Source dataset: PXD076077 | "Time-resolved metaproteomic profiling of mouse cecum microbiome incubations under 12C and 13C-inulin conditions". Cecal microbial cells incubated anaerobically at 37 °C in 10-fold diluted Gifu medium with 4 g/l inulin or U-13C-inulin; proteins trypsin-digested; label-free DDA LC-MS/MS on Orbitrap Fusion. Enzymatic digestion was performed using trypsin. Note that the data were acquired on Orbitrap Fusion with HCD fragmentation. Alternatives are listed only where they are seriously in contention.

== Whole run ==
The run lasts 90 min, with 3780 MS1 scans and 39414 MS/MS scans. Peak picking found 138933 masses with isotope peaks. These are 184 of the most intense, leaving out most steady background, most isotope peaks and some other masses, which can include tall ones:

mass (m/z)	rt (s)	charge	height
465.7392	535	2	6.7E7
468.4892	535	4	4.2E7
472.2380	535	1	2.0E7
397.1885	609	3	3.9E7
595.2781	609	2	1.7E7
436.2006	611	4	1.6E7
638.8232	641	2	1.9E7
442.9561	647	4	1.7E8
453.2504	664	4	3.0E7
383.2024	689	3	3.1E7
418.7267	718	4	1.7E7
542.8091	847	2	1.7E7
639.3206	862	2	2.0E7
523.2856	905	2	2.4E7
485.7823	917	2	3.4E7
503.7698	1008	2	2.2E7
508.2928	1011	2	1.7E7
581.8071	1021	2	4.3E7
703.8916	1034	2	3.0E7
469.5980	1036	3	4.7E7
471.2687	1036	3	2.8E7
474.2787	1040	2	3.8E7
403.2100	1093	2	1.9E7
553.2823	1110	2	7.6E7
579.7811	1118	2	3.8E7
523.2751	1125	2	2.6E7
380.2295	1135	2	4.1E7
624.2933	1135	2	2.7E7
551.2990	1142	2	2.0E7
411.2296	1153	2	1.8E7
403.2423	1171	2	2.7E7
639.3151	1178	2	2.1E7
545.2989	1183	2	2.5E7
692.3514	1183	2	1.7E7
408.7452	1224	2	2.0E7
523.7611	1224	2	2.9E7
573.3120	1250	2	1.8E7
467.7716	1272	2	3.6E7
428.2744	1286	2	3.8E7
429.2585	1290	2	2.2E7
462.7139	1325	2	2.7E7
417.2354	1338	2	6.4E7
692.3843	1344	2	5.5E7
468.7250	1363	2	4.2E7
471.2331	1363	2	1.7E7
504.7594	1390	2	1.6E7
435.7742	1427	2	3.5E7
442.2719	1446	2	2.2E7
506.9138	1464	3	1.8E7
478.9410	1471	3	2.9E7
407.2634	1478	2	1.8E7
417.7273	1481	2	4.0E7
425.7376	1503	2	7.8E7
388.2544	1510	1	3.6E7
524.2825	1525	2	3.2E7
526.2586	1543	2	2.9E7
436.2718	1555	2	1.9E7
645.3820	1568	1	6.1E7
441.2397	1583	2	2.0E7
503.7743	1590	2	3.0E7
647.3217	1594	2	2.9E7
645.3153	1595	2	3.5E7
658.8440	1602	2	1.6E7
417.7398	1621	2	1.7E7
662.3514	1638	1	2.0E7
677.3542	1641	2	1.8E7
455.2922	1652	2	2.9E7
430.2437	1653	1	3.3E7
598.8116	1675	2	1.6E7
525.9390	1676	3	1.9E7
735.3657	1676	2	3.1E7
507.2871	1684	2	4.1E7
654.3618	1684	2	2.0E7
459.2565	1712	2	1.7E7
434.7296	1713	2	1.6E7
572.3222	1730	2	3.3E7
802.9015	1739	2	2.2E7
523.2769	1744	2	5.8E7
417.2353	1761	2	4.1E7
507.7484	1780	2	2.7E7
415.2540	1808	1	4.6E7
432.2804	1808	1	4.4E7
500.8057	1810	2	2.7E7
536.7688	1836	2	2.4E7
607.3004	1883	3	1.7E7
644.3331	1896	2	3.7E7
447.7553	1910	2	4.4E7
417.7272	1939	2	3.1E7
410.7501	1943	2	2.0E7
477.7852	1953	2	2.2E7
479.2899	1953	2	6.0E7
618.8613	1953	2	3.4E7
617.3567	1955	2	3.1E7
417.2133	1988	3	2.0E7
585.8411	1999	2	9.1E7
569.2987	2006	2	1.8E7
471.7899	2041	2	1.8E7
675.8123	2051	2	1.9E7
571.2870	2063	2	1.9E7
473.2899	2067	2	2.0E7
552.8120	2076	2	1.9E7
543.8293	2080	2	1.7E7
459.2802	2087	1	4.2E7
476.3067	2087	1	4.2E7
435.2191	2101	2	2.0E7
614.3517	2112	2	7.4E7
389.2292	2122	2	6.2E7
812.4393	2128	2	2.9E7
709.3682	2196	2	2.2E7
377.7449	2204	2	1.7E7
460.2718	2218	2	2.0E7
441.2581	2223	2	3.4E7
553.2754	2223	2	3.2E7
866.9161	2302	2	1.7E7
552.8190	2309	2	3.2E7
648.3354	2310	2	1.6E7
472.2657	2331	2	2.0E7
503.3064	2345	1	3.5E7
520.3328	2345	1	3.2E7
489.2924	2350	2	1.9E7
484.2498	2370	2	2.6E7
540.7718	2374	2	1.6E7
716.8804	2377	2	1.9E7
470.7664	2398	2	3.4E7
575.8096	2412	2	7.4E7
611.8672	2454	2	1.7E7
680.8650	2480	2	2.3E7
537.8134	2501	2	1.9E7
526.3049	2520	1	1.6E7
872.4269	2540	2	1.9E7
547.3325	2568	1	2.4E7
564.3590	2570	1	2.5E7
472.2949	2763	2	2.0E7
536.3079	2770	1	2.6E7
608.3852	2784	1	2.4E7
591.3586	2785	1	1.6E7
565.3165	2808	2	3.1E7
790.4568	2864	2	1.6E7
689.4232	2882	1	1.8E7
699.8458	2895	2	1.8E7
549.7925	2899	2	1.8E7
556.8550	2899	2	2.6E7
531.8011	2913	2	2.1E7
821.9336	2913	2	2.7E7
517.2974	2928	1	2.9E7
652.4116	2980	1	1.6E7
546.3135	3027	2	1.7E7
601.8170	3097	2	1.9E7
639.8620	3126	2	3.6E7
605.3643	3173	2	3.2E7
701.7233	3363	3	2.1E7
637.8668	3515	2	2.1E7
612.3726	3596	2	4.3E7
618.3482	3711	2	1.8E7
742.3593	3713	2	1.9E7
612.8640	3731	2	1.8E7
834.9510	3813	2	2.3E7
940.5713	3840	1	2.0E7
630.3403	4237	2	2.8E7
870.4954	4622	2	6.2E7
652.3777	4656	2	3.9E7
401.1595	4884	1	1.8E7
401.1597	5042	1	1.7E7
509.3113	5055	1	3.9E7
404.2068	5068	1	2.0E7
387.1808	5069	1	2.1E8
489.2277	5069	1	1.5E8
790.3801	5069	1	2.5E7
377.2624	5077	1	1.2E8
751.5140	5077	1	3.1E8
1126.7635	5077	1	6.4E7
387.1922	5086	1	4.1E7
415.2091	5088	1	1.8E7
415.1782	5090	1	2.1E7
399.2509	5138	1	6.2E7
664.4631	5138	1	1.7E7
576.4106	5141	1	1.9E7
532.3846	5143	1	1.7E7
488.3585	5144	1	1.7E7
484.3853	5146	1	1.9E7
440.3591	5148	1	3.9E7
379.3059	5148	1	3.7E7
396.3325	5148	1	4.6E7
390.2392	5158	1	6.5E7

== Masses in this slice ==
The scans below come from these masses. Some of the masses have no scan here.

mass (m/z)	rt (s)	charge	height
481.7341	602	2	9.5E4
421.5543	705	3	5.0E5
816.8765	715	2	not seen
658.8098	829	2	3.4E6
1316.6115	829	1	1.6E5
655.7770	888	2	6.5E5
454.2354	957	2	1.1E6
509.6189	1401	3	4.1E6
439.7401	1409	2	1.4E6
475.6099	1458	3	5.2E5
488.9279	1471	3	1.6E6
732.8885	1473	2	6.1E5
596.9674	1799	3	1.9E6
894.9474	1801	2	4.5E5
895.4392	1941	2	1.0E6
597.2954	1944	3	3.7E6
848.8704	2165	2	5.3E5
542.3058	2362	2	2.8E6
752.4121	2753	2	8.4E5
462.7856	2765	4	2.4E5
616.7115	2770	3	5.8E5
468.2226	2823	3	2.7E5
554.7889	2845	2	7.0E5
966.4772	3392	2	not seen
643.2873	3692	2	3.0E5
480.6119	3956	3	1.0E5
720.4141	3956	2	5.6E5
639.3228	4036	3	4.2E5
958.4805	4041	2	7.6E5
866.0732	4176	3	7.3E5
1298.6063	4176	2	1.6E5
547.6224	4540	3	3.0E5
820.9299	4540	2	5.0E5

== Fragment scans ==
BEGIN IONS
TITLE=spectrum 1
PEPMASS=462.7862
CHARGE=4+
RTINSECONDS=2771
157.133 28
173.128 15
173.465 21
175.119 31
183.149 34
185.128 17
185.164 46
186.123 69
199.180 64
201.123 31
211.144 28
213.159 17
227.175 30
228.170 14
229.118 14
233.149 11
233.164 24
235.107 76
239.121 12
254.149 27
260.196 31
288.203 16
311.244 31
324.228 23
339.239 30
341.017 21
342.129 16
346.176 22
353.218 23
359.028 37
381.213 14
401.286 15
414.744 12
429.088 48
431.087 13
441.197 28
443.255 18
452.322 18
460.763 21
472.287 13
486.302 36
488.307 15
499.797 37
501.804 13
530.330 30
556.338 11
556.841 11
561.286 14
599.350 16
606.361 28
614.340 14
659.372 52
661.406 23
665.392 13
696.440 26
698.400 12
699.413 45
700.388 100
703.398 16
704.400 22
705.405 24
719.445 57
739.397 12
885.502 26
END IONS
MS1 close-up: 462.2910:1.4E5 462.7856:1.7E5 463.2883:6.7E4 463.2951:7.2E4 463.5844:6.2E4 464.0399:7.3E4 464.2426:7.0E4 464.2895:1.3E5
Ranked matches:
1. EGIVKPLLLGKPDEVIK (very strong)
Explained peaks:
260.20 y2
324.23 PLL internal
339.24 KPL internal
342.13 PDE internal
381.21 b4-H2O
414.74 y7 2+
441.20 PDEV internal
443.26 y8 2+
452.32 KPLL internal
488.31 y4
499.80 y9 2+
556.34 y10 2+
556.84 y10 2+ iso1
606.36 b6-H2O
661.41 y12 2+
700.39 y6
719.45 b7-H2O
885.50 y8

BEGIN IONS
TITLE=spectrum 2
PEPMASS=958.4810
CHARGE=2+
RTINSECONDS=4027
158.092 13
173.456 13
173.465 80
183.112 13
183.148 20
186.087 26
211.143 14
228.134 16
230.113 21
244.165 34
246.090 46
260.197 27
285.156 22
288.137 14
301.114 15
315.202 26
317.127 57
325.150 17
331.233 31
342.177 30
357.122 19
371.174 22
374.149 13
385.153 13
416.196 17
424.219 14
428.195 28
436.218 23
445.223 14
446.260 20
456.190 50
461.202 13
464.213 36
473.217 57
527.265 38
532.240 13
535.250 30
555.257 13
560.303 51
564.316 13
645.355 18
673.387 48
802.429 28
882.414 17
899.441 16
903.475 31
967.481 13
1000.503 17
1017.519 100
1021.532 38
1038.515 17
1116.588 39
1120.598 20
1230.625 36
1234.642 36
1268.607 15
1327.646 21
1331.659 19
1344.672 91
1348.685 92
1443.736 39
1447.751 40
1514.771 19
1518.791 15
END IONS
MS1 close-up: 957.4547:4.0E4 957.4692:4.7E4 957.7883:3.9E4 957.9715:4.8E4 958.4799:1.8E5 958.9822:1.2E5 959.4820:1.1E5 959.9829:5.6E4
Ranked matches:
1. GVMNAVNNVNTEINDALK (very strong)
Explained peaks:
158.09 NA-CO internal
186.09 NA internal
228.13 IN internal
246.09 MN internal
260.20 y2
285.16 NAV internal
288.14 b3
301.11 NDA internal
317.13 MNA internal
331.23 y3
385.15 b4-NH3
416.20 VMNA internal
445.22 a5
446.26 y4
456.19 b5-NH3
473.22 b5
555.26 b6-NH3
560.30 y5
673.39 y6
802.43 y7
882.41 b9-NH3
899.44 b9
903.48 y8
1017.52 y9
1116.59 y10
1230.63 y11
1327.65 y12-NH3
1344.67 y12
1443.74 y13
1514.77 y14

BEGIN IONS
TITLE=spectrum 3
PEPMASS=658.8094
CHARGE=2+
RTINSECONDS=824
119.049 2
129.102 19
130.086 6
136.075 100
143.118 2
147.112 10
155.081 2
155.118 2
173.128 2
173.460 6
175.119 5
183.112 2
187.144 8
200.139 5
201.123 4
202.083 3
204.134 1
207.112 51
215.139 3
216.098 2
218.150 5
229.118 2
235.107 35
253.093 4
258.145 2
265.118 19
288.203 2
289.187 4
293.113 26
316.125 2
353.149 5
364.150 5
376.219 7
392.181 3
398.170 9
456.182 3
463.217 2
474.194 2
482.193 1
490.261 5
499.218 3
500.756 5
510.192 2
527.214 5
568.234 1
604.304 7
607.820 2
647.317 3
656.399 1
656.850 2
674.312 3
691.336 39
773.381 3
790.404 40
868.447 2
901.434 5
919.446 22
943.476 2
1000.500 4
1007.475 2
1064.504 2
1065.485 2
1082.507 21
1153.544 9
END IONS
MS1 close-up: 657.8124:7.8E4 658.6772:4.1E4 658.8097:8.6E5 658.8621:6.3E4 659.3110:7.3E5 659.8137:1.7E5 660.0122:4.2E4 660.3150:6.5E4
Ranked matches:
1. YAYEVSNNSAAK (very strong)
Explained peaks:
129.10 y1-H2O
130.09 y1-NH3
136.08 immonium Y
147.11 y1
200.14 y2-H2O
201.12 y2-NH3
202.08 SN internal
207.11 a2
218.15 y2
229.12 EV internal
235.11 b2
265.12 YE-CO internal
289.19 y3
293.11 YE internal
316.13 SNN internal
364.15 AYE internal
376.22 y4
392.18 YEV internal
398.17 b3
463.22 AYEV internal
490.26 y5
499.22 a4
527.21 b4
604.30 y6
674.31 y7-NH3
691.34 y7
773.38 y8-NH3
790.40 y8
901.43 y9-H2O
919.45 y9
1064.50 y10-H2O
1065.49 y10-NH3
1082.51 y10
1153.54 y11

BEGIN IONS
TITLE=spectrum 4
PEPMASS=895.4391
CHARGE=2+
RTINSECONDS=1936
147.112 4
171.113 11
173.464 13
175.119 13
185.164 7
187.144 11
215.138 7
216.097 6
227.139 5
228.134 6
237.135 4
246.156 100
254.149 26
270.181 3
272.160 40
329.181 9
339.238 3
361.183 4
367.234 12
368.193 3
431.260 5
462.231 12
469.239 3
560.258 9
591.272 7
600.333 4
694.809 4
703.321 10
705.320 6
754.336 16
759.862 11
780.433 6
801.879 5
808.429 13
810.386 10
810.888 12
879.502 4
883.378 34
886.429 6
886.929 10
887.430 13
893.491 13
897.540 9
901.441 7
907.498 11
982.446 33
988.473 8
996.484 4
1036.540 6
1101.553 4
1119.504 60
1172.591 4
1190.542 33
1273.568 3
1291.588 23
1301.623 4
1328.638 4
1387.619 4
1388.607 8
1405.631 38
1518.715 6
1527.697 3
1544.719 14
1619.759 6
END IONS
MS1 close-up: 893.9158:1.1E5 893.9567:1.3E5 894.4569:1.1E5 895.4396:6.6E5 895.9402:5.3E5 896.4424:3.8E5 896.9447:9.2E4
Ranked matches:
1. GITINTAHVEYQ[+0.9840]TDAR (very strong)
Explained peaks:
171.11 b2
175.12 y1
187.14 IT-CO internal
215.14 IT internal
216.10 NT internal
228.13 IN internal
237.14 HV internal
246.16 y2
254.15 b3-H2O
272.16 b3
329.18 TIN internal
361.18 y3
367.23 b4-H2O
462.23 y4
560.26 y9 2+
591.27 y5
600.33 b6
694.81 y12-NH3 2+
703.32 y12 2+
754.34 y6
759.86 y13 2+
780.43 a8
801.88 y14-NH3 2+
808.43 b8
810.39 y14 2+
810.89 y14 2+ iso1
879.50 a9
883.38 y7
886.43 prec-H2O 2+
886.93 prec-NH3 2+
887.43 prec-NH3 2+ iso1
907.50 b9
982.45 y8
1036.54 b10
1119.50 y9
1190.54 y10
1273.57 y11-H2O
1291.59 y11
1328.64 b12
1387.62 y12-H2O
1388.61 y12-NH3
1405.63 y12
1518.72 y13
1527.70 b14-NH3
1544.72 b14
1619.76 y14

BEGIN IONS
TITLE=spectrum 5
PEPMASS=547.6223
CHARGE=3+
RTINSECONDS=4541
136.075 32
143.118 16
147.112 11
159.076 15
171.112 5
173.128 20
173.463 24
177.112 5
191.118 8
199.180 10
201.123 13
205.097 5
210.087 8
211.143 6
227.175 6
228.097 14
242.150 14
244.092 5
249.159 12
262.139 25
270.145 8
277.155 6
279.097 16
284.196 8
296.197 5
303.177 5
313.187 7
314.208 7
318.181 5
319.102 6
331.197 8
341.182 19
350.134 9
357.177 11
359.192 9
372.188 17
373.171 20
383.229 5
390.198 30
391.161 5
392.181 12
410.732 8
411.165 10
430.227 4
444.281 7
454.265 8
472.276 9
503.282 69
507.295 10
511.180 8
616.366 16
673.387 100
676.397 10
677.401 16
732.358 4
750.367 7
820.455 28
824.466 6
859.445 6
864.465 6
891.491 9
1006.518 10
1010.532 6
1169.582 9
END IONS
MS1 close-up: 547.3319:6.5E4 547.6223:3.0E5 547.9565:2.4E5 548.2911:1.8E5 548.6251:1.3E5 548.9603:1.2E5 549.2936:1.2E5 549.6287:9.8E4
Ranked matches:
1. ASSILYDAFGIIQDK (very strong)
Explained peaks:
136.08 immonium Y
143.12 GI-CO internal
147.11 y1
159.08 b2
171.11 GI internal
173.13 SI-CO internal
199.18 IL-CO internal
201.12 SI internal
205.10 FG internal
227.18 IL internal
228.10 b3-H2O
242.15 IQ internal
244.09 QD internal
249.16 LY-CO internal
262.14 y2
277.16 LY internal
279.10 YD internal
284.20 GII internal
296.20 SIL-H2O internal
314.21 SIL internal
318.18 FGI internal
331.20 a4
341.18 b4-H2O
350.13 YDA internal
357.18 IQD internal
359.19 b4
372.19 y3-H2O
373.17 y3-NH3
390.20 y3
391.16 DAFG internal
392.18 LYD internal
410.73 y7 2+
444.28 a5
454.27 b5-H2O
472.28 b5
503.28 y4
616.37 y5
673.39 y6
732.36 b7-H2O
750.37 b7
820.46 y7
891.49 y8
1006.52 y9
1169.58 y10

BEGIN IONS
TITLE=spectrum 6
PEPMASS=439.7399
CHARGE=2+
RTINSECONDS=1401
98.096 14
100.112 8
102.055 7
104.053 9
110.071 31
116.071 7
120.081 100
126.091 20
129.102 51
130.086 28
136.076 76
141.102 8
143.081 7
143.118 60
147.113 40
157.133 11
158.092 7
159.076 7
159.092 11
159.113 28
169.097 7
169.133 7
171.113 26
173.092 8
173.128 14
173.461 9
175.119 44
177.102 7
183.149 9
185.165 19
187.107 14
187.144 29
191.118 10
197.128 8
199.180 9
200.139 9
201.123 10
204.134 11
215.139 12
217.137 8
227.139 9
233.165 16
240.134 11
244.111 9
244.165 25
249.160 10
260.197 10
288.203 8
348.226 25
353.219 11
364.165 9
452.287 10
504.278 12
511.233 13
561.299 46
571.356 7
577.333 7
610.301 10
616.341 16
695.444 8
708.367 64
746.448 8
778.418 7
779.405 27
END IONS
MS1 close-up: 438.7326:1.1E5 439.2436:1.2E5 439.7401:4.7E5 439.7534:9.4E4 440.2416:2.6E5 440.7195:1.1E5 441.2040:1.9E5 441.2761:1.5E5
Ranked matches:
1. VAFGSIER (very strong)
Explained peaks:
102.06 immonium E
120.08 immonium F
143.12 a2
158.09 y1-NH3
171.11 b2
175.12 y1
504.28 y4
561.30 y5
708.37 y6
779.41 y7

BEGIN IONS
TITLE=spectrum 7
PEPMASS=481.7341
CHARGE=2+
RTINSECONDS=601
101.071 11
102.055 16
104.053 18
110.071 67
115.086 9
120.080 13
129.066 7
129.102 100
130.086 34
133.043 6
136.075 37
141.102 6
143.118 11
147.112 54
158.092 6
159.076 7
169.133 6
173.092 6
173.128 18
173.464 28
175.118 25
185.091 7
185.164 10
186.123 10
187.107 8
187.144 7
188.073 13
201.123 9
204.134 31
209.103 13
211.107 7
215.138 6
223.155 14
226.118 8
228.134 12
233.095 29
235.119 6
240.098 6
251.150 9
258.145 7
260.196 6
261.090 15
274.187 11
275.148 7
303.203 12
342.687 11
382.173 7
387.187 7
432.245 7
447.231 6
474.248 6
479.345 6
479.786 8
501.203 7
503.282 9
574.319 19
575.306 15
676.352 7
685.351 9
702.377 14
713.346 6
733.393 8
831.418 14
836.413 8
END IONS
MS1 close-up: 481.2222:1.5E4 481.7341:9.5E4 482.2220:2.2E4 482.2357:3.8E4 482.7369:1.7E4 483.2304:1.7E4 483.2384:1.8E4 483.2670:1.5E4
Ranked matches:
1. MEQAAEVGK (very strong)
Explained peaks:
101.07 immonium Q
102.06 immonium E
104.05 immonium M
129.10 y1-H2O
130.09 y1-NH3
147.11 y1
186.12 y2-H2O
187.11 y2-NH3
204.13 y2
233.10 a2
261.09 b2
303.20 y3
342.69 y7-H2O 2+
432.25 y4
503.28 y5
574.32 y6
685.35 y7-NH3
702.38 y7
831.42 y8

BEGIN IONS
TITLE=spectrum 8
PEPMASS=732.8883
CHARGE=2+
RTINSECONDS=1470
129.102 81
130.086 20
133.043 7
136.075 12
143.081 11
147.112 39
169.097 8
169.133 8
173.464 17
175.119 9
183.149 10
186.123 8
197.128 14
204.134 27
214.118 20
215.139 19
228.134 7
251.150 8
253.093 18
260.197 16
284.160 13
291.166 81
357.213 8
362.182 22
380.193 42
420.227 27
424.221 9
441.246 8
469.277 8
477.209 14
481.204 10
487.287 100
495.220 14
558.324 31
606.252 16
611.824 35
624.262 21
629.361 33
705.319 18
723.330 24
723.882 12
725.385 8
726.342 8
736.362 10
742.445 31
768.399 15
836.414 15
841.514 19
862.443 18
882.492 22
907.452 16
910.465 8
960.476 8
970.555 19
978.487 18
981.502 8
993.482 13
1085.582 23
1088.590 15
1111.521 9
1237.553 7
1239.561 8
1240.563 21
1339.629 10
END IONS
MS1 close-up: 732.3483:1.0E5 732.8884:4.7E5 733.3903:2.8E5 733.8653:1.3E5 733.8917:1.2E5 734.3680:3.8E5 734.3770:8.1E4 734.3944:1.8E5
Ranked matches:
1. ELHDEVIAAPVSGK (very strong)
Explained peaks:
129.10 y1-H2O
130.09 y1-NH3
143.08 AA internal
147.11 y1
169.10 AP internal
169.13 PV-CO internal
186.12 y2-H2O
197.13 PV internal
204.13 y2
215.14 a2
251.15 LH internal
253.09 HD internal
284.16 PVS internal
291.17 y3
362.18 b3-H2O
380.19 b3
469.28 y5-H2O
477.21 b4-H2O
481.20 HDEV internal
487.29 y5
495.22 b4
558.32 y6
606.25 b5-H2O
611.82 y12 2+
624.26 b5
629.36 y7
705.32 b6-H2O
723.33 b6
723.88 prec-H2O 2+
742.45 y8
836.41 b7
841.51 y9
907.45 b8
960.48 b9-H2O
970.56 y10
978.49 b9
1085.58 y11

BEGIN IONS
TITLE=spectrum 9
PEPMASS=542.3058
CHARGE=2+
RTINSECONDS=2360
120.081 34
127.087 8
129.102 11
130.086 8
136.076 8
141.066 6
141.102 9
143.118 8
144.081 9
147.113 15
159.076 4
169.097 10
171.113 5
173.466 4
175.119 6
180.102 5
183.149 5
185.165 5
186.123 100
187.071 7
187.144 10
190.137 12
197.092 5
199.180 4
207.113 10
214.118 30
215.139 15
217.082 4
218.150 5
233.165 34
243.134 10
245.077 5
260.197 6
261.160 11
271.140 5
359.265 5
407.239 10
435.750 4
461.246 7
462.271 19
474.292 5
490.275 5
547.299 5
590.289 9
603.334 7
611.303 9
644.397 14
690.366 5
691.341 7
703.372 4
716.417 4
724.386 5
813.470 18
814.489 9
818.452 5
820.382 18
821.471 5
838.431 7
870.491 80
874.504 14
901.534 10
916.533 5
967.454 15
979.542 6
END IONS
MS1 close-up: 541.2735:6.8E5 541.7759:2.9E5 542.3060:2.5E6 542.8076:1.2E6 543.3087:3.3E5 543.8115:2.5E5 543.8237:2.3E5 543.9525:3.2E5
Ranked matches:
1. NVGPIEDVIK (very strong)
Explained peaks:
129.10 y1-H2O
130.09 y1-NH3
147.11 y1
186.12 a2
197.09 b2-NH3
214.12 b2
215.14 IE-CO internal
217.08 ED-CO internal
243.13 IE internal
245.08 ED internal
260.20 y2
271.14 b3
359.27 y3
407.24 y7 2+
435.75 y8 2+
474.29 y4
603.33 y5
716.42 y6
813.47 y7
870.49 y8
Apparently also in the isolation window: IFENDPFAK, 2+, precursor 540.77. Ions: y2 218.15, b2 261.16, y4 462.27, y6 691.34, y7 820.38, y8 967.45

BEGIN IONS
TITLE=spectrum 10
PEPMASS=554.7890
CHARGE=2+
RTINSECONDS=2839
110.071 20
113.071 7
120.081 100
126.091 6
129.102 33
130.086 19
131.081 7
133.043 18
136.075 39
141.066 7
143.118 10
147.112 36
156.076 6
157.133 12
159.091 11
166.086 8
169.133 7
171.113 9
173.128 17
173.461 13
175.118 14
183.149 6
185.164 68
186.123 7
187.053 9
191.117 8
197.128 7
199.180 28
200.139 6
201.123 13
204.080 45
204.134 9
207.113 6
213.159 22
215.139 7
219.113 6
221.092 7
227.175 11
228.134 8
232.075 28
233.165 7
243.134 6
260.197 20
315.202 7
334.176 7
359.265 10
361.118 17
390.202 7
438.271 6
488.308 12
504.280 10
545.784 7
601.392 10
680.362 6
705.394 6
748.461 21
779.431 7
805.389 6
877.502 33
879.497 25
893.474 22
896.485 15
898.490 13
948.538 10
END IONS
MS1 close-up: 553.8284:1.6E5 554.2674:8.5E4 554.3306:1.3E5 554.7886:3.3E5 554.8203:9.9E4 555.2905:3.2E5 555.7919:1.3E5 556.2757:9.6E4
Ranked matches:
1. C[+57.0215]AEFIEVLK (very strong)
Explained peaks:
120.08 immonium F
129.10 y1-H2O
130.09 y1-NH3
133.04 a1
147.11 y1
204.08 a2
232.08 b2
260.20 y2
359.27 y3
361.12 b3
390.20 EFI internal
488.31 y4
545.78 prec-H2O 2+
601.39 y5
748.46 y6
877.50 y7
948.54 y8

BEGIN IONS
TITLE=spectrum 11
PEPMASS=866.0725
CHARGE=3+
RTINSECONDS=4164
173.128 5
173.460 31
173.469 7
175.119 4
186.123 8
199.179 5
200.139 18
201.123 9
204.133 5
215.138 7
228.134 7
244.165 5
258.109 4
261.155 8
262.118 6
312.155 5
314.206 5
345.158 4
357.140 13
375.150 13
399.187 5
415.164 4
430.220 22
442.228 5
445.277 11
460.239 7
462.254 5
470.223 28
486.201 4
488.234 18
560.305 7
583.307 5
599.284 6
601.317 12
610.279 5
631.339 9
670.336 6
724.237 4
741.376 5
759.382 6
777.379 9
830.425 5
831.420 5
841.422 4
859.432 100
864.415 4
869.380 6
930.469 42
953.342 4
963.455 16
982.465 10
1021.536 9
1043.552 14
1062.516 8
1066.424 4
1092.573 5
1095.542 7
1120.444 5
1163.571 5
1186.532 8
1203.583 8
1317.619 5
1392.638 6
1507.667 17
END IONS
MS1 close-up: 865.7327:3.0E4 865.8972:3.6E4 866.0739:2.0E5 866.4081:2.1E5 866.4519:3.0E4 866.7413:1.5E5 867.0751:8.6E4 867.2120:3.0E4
Ranked matches:
1. ASDTIISAASC[+57.0215]TTNC[+57.0215]LAPMADALNK (very strong)
Explained peaks:
173.13 IS-CO internal
200.14 LN-CO internal
201.12 IS internal
215.14 TI internal
228.13 LN internal
258.11 ADA internal
261.16 y2
314.21 IIS internal
345.16 C[+57.0215]LA internal
357.14 b4-H2O
375.15 b4
415.16 PMAD internal
430.22 y8 2+
445.28 y4
460.24 a5
470.22 b5-H2O
486.20 PMADA internal
488.23 b5
560.31 y5
583.31 b6-H2O
599.28 PMADAL internal
601.32 b6
631.34 y6
670.34 b7-H2O
741.38 b8-H2O
759.38 b8
830.43 b9
841.42 y8-H2O
859.43 y8
930.47 y9
1043.55 y10
1203.58 y11
1317.62 y12

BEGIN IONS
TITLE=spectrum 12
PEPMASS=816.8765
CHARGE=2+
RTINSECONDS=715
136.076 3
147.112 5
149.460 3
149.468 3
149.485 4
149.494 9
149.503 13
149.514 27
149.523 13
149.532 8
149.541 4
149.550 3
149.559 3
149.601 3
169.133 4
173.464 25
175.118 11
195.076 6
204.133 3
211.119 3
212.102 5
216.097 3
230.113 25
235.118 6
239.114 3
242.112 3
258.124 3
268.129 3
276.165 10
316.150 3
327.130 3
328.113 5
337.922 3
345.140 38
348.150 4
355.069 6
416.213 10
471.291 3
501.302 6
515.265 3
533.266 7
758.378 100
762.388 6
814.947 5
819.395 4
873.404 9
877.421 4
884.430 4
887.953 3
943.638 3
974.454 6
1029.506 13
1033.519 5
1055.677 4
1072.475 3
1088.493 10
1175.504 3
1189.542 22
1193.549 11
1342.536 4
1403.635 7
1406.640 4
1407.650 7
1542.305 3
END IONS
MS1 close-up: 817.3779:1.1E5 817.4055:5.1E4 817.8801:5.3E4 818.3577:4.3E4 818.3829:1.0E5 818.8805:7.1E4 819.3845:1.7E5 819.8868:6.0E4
Ranked matches:
1. TQDVTNTDPGAQETR (very strong)
Explained peaks:
175.12 y1
212.10 b2-H2O
216.10 TN internal
230.11 b2
276.17 y2
316.15 DVT internal
327.13 b3-H2O
328.11 b3-NH3
345.14 b3
416.21 VTNT internal
533.27 y4
758.38 y7
873.40 y8
974.45 y9
1088.49 y10
1189.54 y11
1403.64 y13

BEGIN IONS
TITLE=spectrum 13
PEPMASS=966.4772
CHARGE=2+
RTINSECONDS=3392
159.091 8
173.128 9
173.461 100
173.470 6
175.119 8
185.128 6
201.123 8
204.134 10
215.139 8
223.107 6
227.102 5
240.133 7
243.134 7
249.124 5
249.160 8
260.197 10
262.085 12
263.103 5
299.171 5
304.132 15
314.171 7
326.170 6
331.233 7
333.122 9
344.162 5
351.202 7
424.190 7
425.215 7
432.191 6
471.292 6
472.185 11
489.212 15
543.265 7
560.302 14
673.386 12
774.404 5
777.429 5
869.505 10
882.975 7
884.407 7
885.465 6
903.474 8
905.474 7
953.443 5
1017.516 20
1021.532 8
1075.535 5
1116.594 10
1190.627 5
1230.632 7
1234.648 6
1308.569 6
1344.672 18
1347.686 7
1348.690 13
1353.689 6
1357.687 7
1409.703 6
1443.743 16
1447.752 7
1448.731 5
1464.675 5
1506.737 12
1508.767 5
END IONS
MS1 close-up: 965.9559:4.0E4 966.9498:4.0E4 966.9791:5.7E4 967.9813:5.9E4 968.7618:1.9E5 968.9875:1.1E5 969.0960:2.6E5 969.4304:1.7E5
Against scan 2, the neutral mass is about 15.99 Da heavier. Shared peaks include scan 2's y5, y6, y8, y9, y10, y11, y12 and y13. Moved by the same mass: scan 2's b3 to 304.13, b5 to 489.21.
Ranked matches:
1. GVM[+15.9949]NAVNNVNTEINDALK (very strong)
Explained peaks:
240.13 b3-CH4SO
260.20 y2
304.13 b3
331.23 y3
333.12 M[+15.9949]NA internal
425.22 b5-CH4SO
432.19 VM[+15.9949]NA internal
472.19 b5-NH3
489.21 b5
560.30 y5
673.39 y6
885.47 y8-H2O
903.47 y8
1017.52 y9
1116.59 y10
1230.63 y11
1344.67 y12
1443.74 y13

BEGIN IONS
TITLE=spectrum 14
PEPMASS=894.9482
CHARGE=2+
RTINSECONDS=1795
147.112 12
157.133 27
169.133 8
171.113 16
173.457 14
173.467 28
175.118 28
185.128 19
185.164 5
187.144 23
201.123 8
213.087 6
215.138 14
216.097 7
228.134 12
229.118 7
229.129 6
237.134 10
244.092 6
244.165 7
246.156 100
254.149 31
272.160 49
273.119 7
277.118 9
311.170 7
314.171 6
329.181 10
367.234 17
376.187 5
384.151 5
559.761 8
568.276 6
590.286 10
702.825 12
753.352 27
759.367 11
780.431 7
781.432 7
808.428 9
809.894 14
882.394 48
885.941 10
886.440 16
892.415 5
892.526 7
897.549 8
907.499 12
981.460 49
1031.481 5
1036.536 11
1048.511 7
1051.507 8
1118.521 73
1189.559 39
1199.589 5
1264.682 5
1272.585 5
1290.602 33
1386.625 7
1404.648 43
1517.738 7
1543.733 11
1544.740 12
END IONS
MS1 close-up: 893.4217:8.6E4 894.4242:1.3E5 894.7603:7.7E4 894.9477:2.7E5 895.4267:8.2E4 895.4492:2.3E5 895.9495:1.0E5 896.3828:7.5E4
Relative to scan 4, this peptide measures about 0.98 Da lighter. The peaks in common include scan 4's b2, b3, b8, b9, b10, y1 and y2. Moved by the same mass: scan 4's b14 to 1543.73, y5 to 590.29, y6 to 753.35, y7 to 882.39, y8 to 981.46.
Ranked matches:
1. GITINTAHVEYQTDAR (very strong)
Explained peaks:
171.11 b2
175.12 y1
187.14 IT-CO internal
201.12 VE-CO internal
215.14 IT internal
216.10 NT internal
228.13 IN internal
229.12 VE internal
229.13 y2-NH3
237.13 HV internal
244.17 a3
246.16 y2
254.15 b3-H2O
272.16 b3
311.17 TIN-H2O internal
329.18 TIN internal
367.23 b4-H2O
559.76 y9 2+
590.29 y5
702.83 y12 2+
753.35 y6
759.37 y13 2+
780.43 a8
808.43 b8
809.89 y14 2+
882.39 y7
885.94 prec-H2O 2+
886.44 prec-NH3 2+
907.50 b9
981.46 y8
1036.54 b10
1118.52 y9
1189.56 y10
1272.59 y11-H2O
1290.60 y11
1386.63 y12-H2O
1404.65 y12
1517.74 y13
1543.73 b14
1544.74 b14 iso1

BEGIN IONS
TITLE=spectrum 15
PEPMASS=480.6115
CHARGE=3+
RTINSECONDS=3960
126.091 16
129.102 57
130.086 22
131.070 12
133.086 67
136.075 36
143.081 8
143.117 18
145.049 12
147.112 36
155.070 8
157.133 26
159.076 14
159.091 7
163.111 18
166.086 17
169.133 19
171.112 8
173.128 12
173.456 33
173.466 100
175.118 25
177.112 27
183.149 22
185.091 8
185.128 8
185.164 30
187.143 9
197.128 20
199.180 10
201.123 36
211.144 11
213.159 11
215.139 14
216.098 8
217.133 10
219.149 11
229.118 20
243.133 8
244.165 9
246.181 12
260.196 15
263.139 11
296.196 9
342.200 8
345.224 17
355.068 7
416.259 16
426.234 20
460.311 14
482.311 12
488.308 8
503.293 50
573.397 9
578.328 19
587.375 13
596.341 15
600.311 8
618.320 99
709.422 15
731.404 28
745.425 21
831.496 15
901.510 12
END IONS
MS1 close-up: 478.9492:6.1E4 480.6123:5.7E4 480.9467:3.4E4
Ranked matches:
1. TGAPVIGLIDSAGLR (very strong)
Explained peaks:
159.08 b2
175.12 y1
216.10 SAG internal
342.20 LID internal
345.22 y3
416.26 y4
426.23 b5
503.29 y5
578.33 b7-H2O
596.34 b7
600.31 y6-H2O
618.32 y6
709.42 b8
731.40 y7
901.51 y9

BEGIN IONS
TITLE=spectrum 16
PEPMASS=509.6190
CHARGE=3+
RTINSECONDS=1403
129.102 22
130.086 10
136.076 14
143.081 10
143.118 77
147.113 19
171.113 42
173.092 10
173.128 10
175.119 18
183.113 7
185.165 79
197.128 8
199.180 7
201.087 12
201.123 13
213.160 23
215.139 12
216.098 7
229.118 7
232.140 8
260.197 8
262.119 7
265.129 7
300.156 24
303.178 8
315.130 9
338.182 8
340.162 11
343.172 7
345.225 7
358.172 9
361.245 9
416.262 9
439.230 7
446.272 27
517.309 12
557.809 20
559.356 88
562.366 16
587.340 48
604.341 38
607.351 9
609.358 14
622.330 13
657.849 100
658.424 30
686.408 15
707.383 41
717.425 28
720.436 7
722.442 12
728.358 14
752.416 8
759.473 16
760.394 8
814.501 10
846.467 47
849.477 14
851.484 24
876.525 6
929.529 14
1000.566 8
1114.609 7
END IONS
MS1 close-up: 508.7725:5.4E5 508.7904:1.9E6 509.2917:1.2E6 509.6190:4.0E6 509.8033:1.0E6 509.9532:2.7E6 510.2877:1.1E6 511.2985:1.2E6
Ranked matches:
1. IVAENADKVPE[+14.0157]SLK (moderate)
Explained peaks:
129.10 y1-H2O
130.09 y1-NH3
147.11 y1
185.17 a2
213.16 b2
260.20 y2
300.16 VAE internal
315.13 AEN internal
557.81 y10 2+
587.34 y5
622.33 y11 2+
657.85 y12 2+
686.41 y6
707.38 y13 2+
814.50 y7
929.53 y8
1000.57 y9
1114.61 y10

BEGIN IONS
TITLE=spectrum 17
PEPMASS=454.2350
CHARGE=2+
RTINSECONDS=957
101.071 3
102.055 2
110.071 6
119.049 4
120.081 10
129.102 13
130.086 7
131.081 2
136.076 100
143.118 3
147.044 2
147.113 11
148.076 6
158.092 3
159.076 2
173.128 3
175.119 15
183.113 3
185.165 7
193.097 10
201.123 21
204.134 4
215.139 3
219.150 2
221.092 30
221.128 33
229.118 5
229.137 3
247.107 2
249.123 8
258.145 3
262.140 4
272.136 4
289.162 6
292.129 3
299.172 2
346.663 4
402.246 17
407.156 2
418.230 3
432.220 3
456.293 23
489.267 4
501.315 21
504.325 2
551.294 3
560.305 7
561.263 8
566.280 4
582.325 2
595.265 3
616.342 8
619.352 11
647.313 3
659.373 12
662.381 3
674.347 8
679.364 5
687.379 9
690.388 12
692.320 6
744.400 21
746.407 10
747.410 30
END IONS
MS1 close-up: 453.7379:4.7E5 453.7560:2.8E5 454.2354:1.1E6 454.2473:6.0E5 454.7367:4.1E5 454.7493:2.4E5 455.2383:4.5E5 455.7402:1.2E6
Ranked matches:
1. YGADVINR (very strong)
Explained peaks:
136.08 immonium Y
158.09 y1-NH3
175.12 y1
193.10 a2
221.09 b2
272.14 y2-NH3
289.16 y2
292.13 b3
402.25 y3
407.16 b4
501.32 y4
616.34 y5
687.38 y6
744.40 y7
Apparently also in the isolation window: TFVAAGVDK, 2+, precursor 454.25. Ions: y1 147.11, b2 249.12, y2 262.14, y4 418.23, y5 489.27, y6 560.31, y7 659.37

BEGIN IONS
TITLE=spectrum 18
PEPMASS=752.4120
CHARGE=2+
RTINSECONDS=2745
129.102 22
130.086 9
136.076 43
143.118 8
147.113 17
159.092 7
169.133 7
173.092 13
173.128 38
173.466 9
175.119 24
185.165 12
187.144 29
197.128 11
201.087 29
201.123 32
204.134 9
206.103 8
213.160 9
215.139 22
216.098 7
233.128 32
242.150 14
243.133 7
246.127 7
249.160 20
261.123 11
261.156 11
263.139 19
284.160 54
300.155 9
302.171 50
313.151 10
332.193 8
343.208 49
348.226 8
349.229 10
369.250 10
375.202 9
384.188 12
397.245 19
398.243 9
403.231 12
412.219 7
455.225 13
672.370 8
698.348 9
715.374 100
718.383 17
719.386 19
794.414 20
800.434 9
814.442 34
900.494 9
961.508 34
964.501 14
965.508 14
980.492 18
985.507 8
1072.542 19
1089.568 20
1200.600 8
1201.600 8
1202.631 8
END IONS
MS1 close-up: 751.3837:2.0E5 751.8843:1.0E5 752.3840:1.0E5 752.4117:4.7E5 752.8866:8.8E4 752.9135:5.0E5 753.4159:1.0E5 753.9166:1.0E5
Ranked matches:
1. SLTIQFVPSQAANK (very strong)
Explained peaks:
129.10 y1-H2O
130.09 y1-NH3
147.11 y1
169.13 VP-CO internal
173.13 a2
187.14 LT-CO internal
197.13 VP internal
201.12 b2
215.14 LT internal
216.10 SQ internal
242.15 IQ internal
261.16 y2
284.16 b3-H2O
302.17 b3
313.15 PSQ internal
332.19 y3
375.20 QFV internal
384.19 PSQA internal
397.25 b4-H2O
403.23 y4
412.22 VPSQ internal
455.23 PSQAA internal
672.37 b6-H2O
698.35 y7-NH3
715.37 y7
814.44 y8
961.51 y9
1072.54 y10-NH3
1089.57 y10

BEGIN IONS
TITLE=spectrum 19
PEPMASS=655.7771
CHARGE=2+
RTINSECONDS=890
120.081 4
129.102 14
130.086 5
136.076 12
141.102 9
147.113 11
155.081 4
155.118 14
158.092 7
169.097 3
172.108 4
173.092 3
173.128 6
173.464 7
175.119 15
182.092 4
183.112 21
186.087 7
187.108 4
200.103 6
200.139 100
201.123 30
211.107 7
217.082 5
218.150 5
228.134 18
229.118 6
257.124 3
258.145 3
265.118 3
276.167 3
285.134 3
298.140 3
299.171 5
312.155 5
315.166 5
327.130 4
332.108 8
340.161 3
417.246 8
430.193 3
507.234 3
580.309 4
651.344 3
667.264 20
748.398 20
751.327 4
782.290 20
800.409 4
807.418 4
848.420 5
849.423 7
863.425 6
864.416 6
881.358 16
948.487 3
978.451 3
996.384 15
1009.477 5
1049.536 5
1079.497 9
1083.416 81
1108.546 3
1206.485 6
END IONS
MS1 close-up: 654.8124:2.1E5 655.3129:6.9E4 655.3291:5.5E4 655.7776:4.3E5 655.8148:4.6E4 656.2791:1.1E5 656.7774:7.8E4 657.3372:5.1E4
Ranked matches:
1. NISDVDC[+57.0215]C[+57.0215]ATR (very strong)
Explained peaks:
155.08 AT-H2O internal
158.09 y1-NH3
173.09 AT internal
173.13 IS-CO internal
175.12 y1
183.11 IS-H2O internal
200.14 a2
201.12 IS internal
211.11 b2-NH3
228.13 b2
276.17 y2
298.14 b3-NH3
315.17 b3
430.19 b4
507.23 y4
667.26 y5
782.29 y6
881.36 y7
996.38 y8
1083.42 y9

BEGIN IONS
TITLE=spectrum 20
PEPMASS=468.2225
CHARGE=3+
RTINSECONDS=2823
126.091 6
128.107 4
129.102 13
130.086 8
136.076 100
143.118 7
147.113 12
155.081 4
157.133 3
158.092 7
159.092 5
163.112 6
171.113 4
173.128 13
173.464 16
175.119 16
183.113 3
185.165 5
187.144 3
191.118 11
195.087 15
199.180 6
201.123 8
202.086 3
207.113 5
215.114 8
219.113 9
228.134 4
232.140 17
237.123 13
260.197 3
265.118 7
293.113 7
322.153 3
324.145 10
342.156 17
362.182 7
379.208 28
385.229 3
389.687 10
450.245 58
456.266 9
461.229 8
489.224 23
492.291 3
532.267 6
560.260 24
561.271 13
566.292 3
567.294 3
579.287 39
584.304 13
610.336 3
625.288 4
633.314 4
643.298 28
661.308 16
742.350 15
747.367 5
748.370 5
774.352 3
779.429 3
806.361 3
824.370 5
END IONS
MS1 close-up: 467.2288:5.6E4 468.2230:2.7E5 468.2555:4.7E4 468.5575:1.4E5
Ranked matches:
1. HGFFATYEAFGR (very strong)
Explained peaks:
136.08 immonium Y
158.09 y1-NH3
175.12 y1
191.12 FA-CO internal
195.09 b2
215.11 y2-NH3
219.11 FA internal
232.14 y2
237.12 TY-CO internal
265.12 TY internal
293.11 YE internal
322.15 b6-H2O 2+
324.15 b3-H2O
342.16 b3
362.18 y3-NH3
379.21 y3
450.25 y4
461.23 a4
489.22 b4
532.27 a5
560.26 b5
579.29 y5
633.31 a6
643.30 b6-H2O
661.31 b6
742.35 y6
806.36 b7-H2O
824.37 b7

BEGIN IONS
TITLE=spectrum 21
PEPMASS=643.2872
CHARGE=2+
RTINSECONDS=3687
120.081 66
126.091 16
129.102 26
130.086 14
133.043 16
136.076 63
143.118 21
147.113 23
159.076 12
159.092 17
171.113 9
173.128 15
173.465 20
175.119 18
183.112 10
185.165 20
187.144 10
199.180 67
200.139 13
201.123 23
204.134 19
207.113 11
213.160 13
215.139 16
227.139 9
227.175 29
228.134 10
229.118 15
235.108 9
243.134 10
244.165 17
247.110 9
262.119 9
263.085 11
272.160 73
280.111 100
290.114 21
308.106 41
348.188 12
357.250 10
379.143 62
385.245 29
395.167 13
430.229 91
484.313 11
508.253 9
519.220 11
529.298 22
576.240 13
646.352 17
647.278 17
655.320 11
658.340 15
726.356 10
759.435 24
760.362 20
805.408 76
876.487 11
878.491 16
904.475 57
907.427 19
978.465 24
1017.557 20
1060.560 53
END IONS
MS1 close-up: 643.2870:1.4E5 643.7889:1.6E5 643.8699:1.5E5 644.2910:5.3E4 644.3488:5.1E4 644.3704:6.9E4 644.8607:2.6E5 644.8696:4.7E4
Ranked matches:
1. C[+57.0215]FAFLAGHESF (very strong)
Explained peaks:
120.08 immonium F
133.04 a1
235.11 y2-H2O
280.11 a2
308.11 b2
379.14 b3
395.17 AGHE internal
519.22 y4
576.24 y5
647.28 y6
760.36 y7
907.43 y8
978.47 y9

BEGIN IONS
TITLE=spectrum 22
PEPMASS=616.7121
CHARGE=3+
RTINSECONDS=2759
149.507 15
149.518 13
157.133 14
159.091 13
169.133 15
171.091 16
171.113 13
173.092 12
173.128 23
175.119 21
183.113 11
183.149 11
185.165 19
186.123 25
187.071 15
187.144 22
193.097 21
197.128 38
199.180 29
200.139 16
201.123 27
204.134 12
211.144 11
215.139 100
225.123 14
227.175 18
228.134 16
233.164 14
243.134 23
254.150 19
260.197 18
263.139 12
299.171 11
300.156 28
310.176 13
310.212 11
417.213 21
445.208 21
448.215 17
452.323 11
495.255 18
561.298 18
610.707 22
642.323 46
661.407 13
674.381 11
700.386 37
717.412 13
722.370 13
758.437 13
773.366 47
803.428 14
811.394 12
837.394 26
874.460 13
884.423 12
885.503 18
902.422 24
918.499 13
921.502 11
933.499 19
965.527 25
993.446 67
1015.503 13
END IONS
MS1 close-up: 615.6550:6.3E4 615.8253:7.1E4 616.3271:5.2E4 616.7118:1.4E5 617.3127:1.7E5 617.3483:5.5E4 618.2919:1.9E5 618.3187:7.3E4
Same neutral mass as scan 1, in a different charge state and at about the same time. The peaks in common include that scan's y2, y6, y8 and y12 2+.
Ranked matches:
1. EGIVKPLLLGKPDEVIK (strong)
Explained peaks:
187.07 b2
260.20 y2
300.16 b3
610.71 prec-H2O 3+
661.41 y12 2+
700.39 y6
885.50 y8

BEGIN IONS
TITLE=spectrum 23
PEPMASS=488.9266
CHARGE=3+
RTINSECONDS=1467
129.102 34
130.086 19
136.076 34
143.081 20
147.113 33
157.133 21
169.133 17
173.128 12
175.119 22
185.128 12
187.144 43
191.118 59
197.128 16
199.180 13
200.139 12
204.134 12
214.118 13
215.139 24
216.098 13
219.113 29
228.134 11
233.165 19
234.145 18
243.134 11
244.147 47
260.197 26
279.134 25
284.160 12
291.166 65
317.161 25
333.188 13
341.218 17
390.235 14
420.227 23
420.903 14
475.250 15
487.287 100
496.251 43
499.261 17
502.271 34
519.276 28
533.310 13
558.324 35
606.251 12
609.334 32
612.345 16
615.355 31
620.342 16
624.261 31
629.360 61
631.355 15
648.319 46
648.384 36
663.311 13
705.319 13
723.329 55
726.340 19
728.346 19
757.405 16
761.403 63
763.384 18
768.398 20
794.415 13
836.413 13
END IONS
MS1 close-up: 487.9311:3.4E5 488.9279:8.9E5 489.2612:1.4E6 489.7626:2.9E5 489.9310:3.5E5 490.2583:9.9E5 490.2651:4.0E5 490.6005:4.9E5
The same neutral mass as scan 8, in a different charge state and at about the same time. Shared peaks include scan 8's b6, b7, y1, y2, y3, y5, y6 and y7.
Ranked matches:
1. ELHDEVIAAPVSGK (very strong)
Explained peaks:
129.10 y1-H2O
130.09 y1-NH3
147.11 y1
204.13 y2
215.14 a2
243.13 b2
244.15 y5 2+
284.16 PVS internal
291.17 y3
390.24 y4
487.29 y5
558.32 y6
606.25 b5-H2O
624.26 b5
629.36 y7
705.32 b6-H2O
723.33 b6
836.41 b7

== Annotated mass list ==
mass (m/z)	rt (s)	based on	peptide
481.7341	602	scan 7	MEQAAEVGK
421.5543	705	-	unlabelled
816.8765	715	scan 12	TQDVTNTDPGAQETR
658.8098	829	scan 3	YAYEVSNNSAAK
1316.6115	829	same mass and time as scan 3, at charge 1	YAYEVSNNSAAK
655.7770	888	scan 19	NISDVDC[+57.0215]C[+57.0215]ATR
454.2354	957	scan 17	YGADVINR
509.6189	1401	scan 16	IVAENADKVPE[+14.0157]SLK (uncertain)
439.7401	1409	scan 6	VAFGSIER
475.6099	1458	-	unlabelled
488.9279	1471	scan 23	ELHDEVIAAPVSGK
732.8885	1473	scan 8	ELHDEVIAAPVSGK
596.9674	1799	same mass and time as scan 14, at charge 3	GITINTAHVEYQTDAR
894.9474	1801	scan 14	GITINTAHVEYQTDAR
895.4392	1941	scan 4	GITINTAHVEYQ[+0.9840]TDAR
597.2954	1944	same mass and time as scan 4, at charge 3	GITINTAHVEYQ[+0.9840]TDAR
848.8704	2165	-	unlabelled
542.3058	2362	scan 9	NVGPIEDVIK
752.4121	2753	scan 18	SLTIQFVPSQAANK
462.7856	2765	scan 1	EGIVKPLLLGKPDEVIK
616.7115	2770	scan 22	EGIVKPLLLGKPDEVIK
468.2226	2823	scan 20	HGFFATYEAFGR
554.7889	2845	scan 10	C[+57.0215]AEFIEVLK
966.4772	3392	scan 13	GVM[+15.9949]NAVNNVNTEINDALK
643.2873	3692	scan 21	C[+57.0215]FAFLAGHESF
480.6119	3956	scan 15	TGAPVIGLIDSAGLR
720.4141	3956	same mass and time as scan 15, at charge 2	TGAPVIGLIDSAGLR
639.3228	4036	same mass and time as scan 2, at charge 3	GVMNAVNNVNTEINDALK
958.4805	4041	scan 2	GVMNAVNNVNTEINDALK
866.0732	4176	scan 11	ASDTIISAASC[+57.0215]TTNC[+57.0215]LAPMADALNK
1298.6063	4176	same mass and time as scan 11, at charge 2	ASDTIISAASC[+57.0215]TTNC[+57.0215]LAPMADALNK
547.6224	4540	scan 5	ASSILYDAFGIIQDK
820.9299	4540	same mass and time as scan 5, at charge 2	ASSILYDAFGIIQDK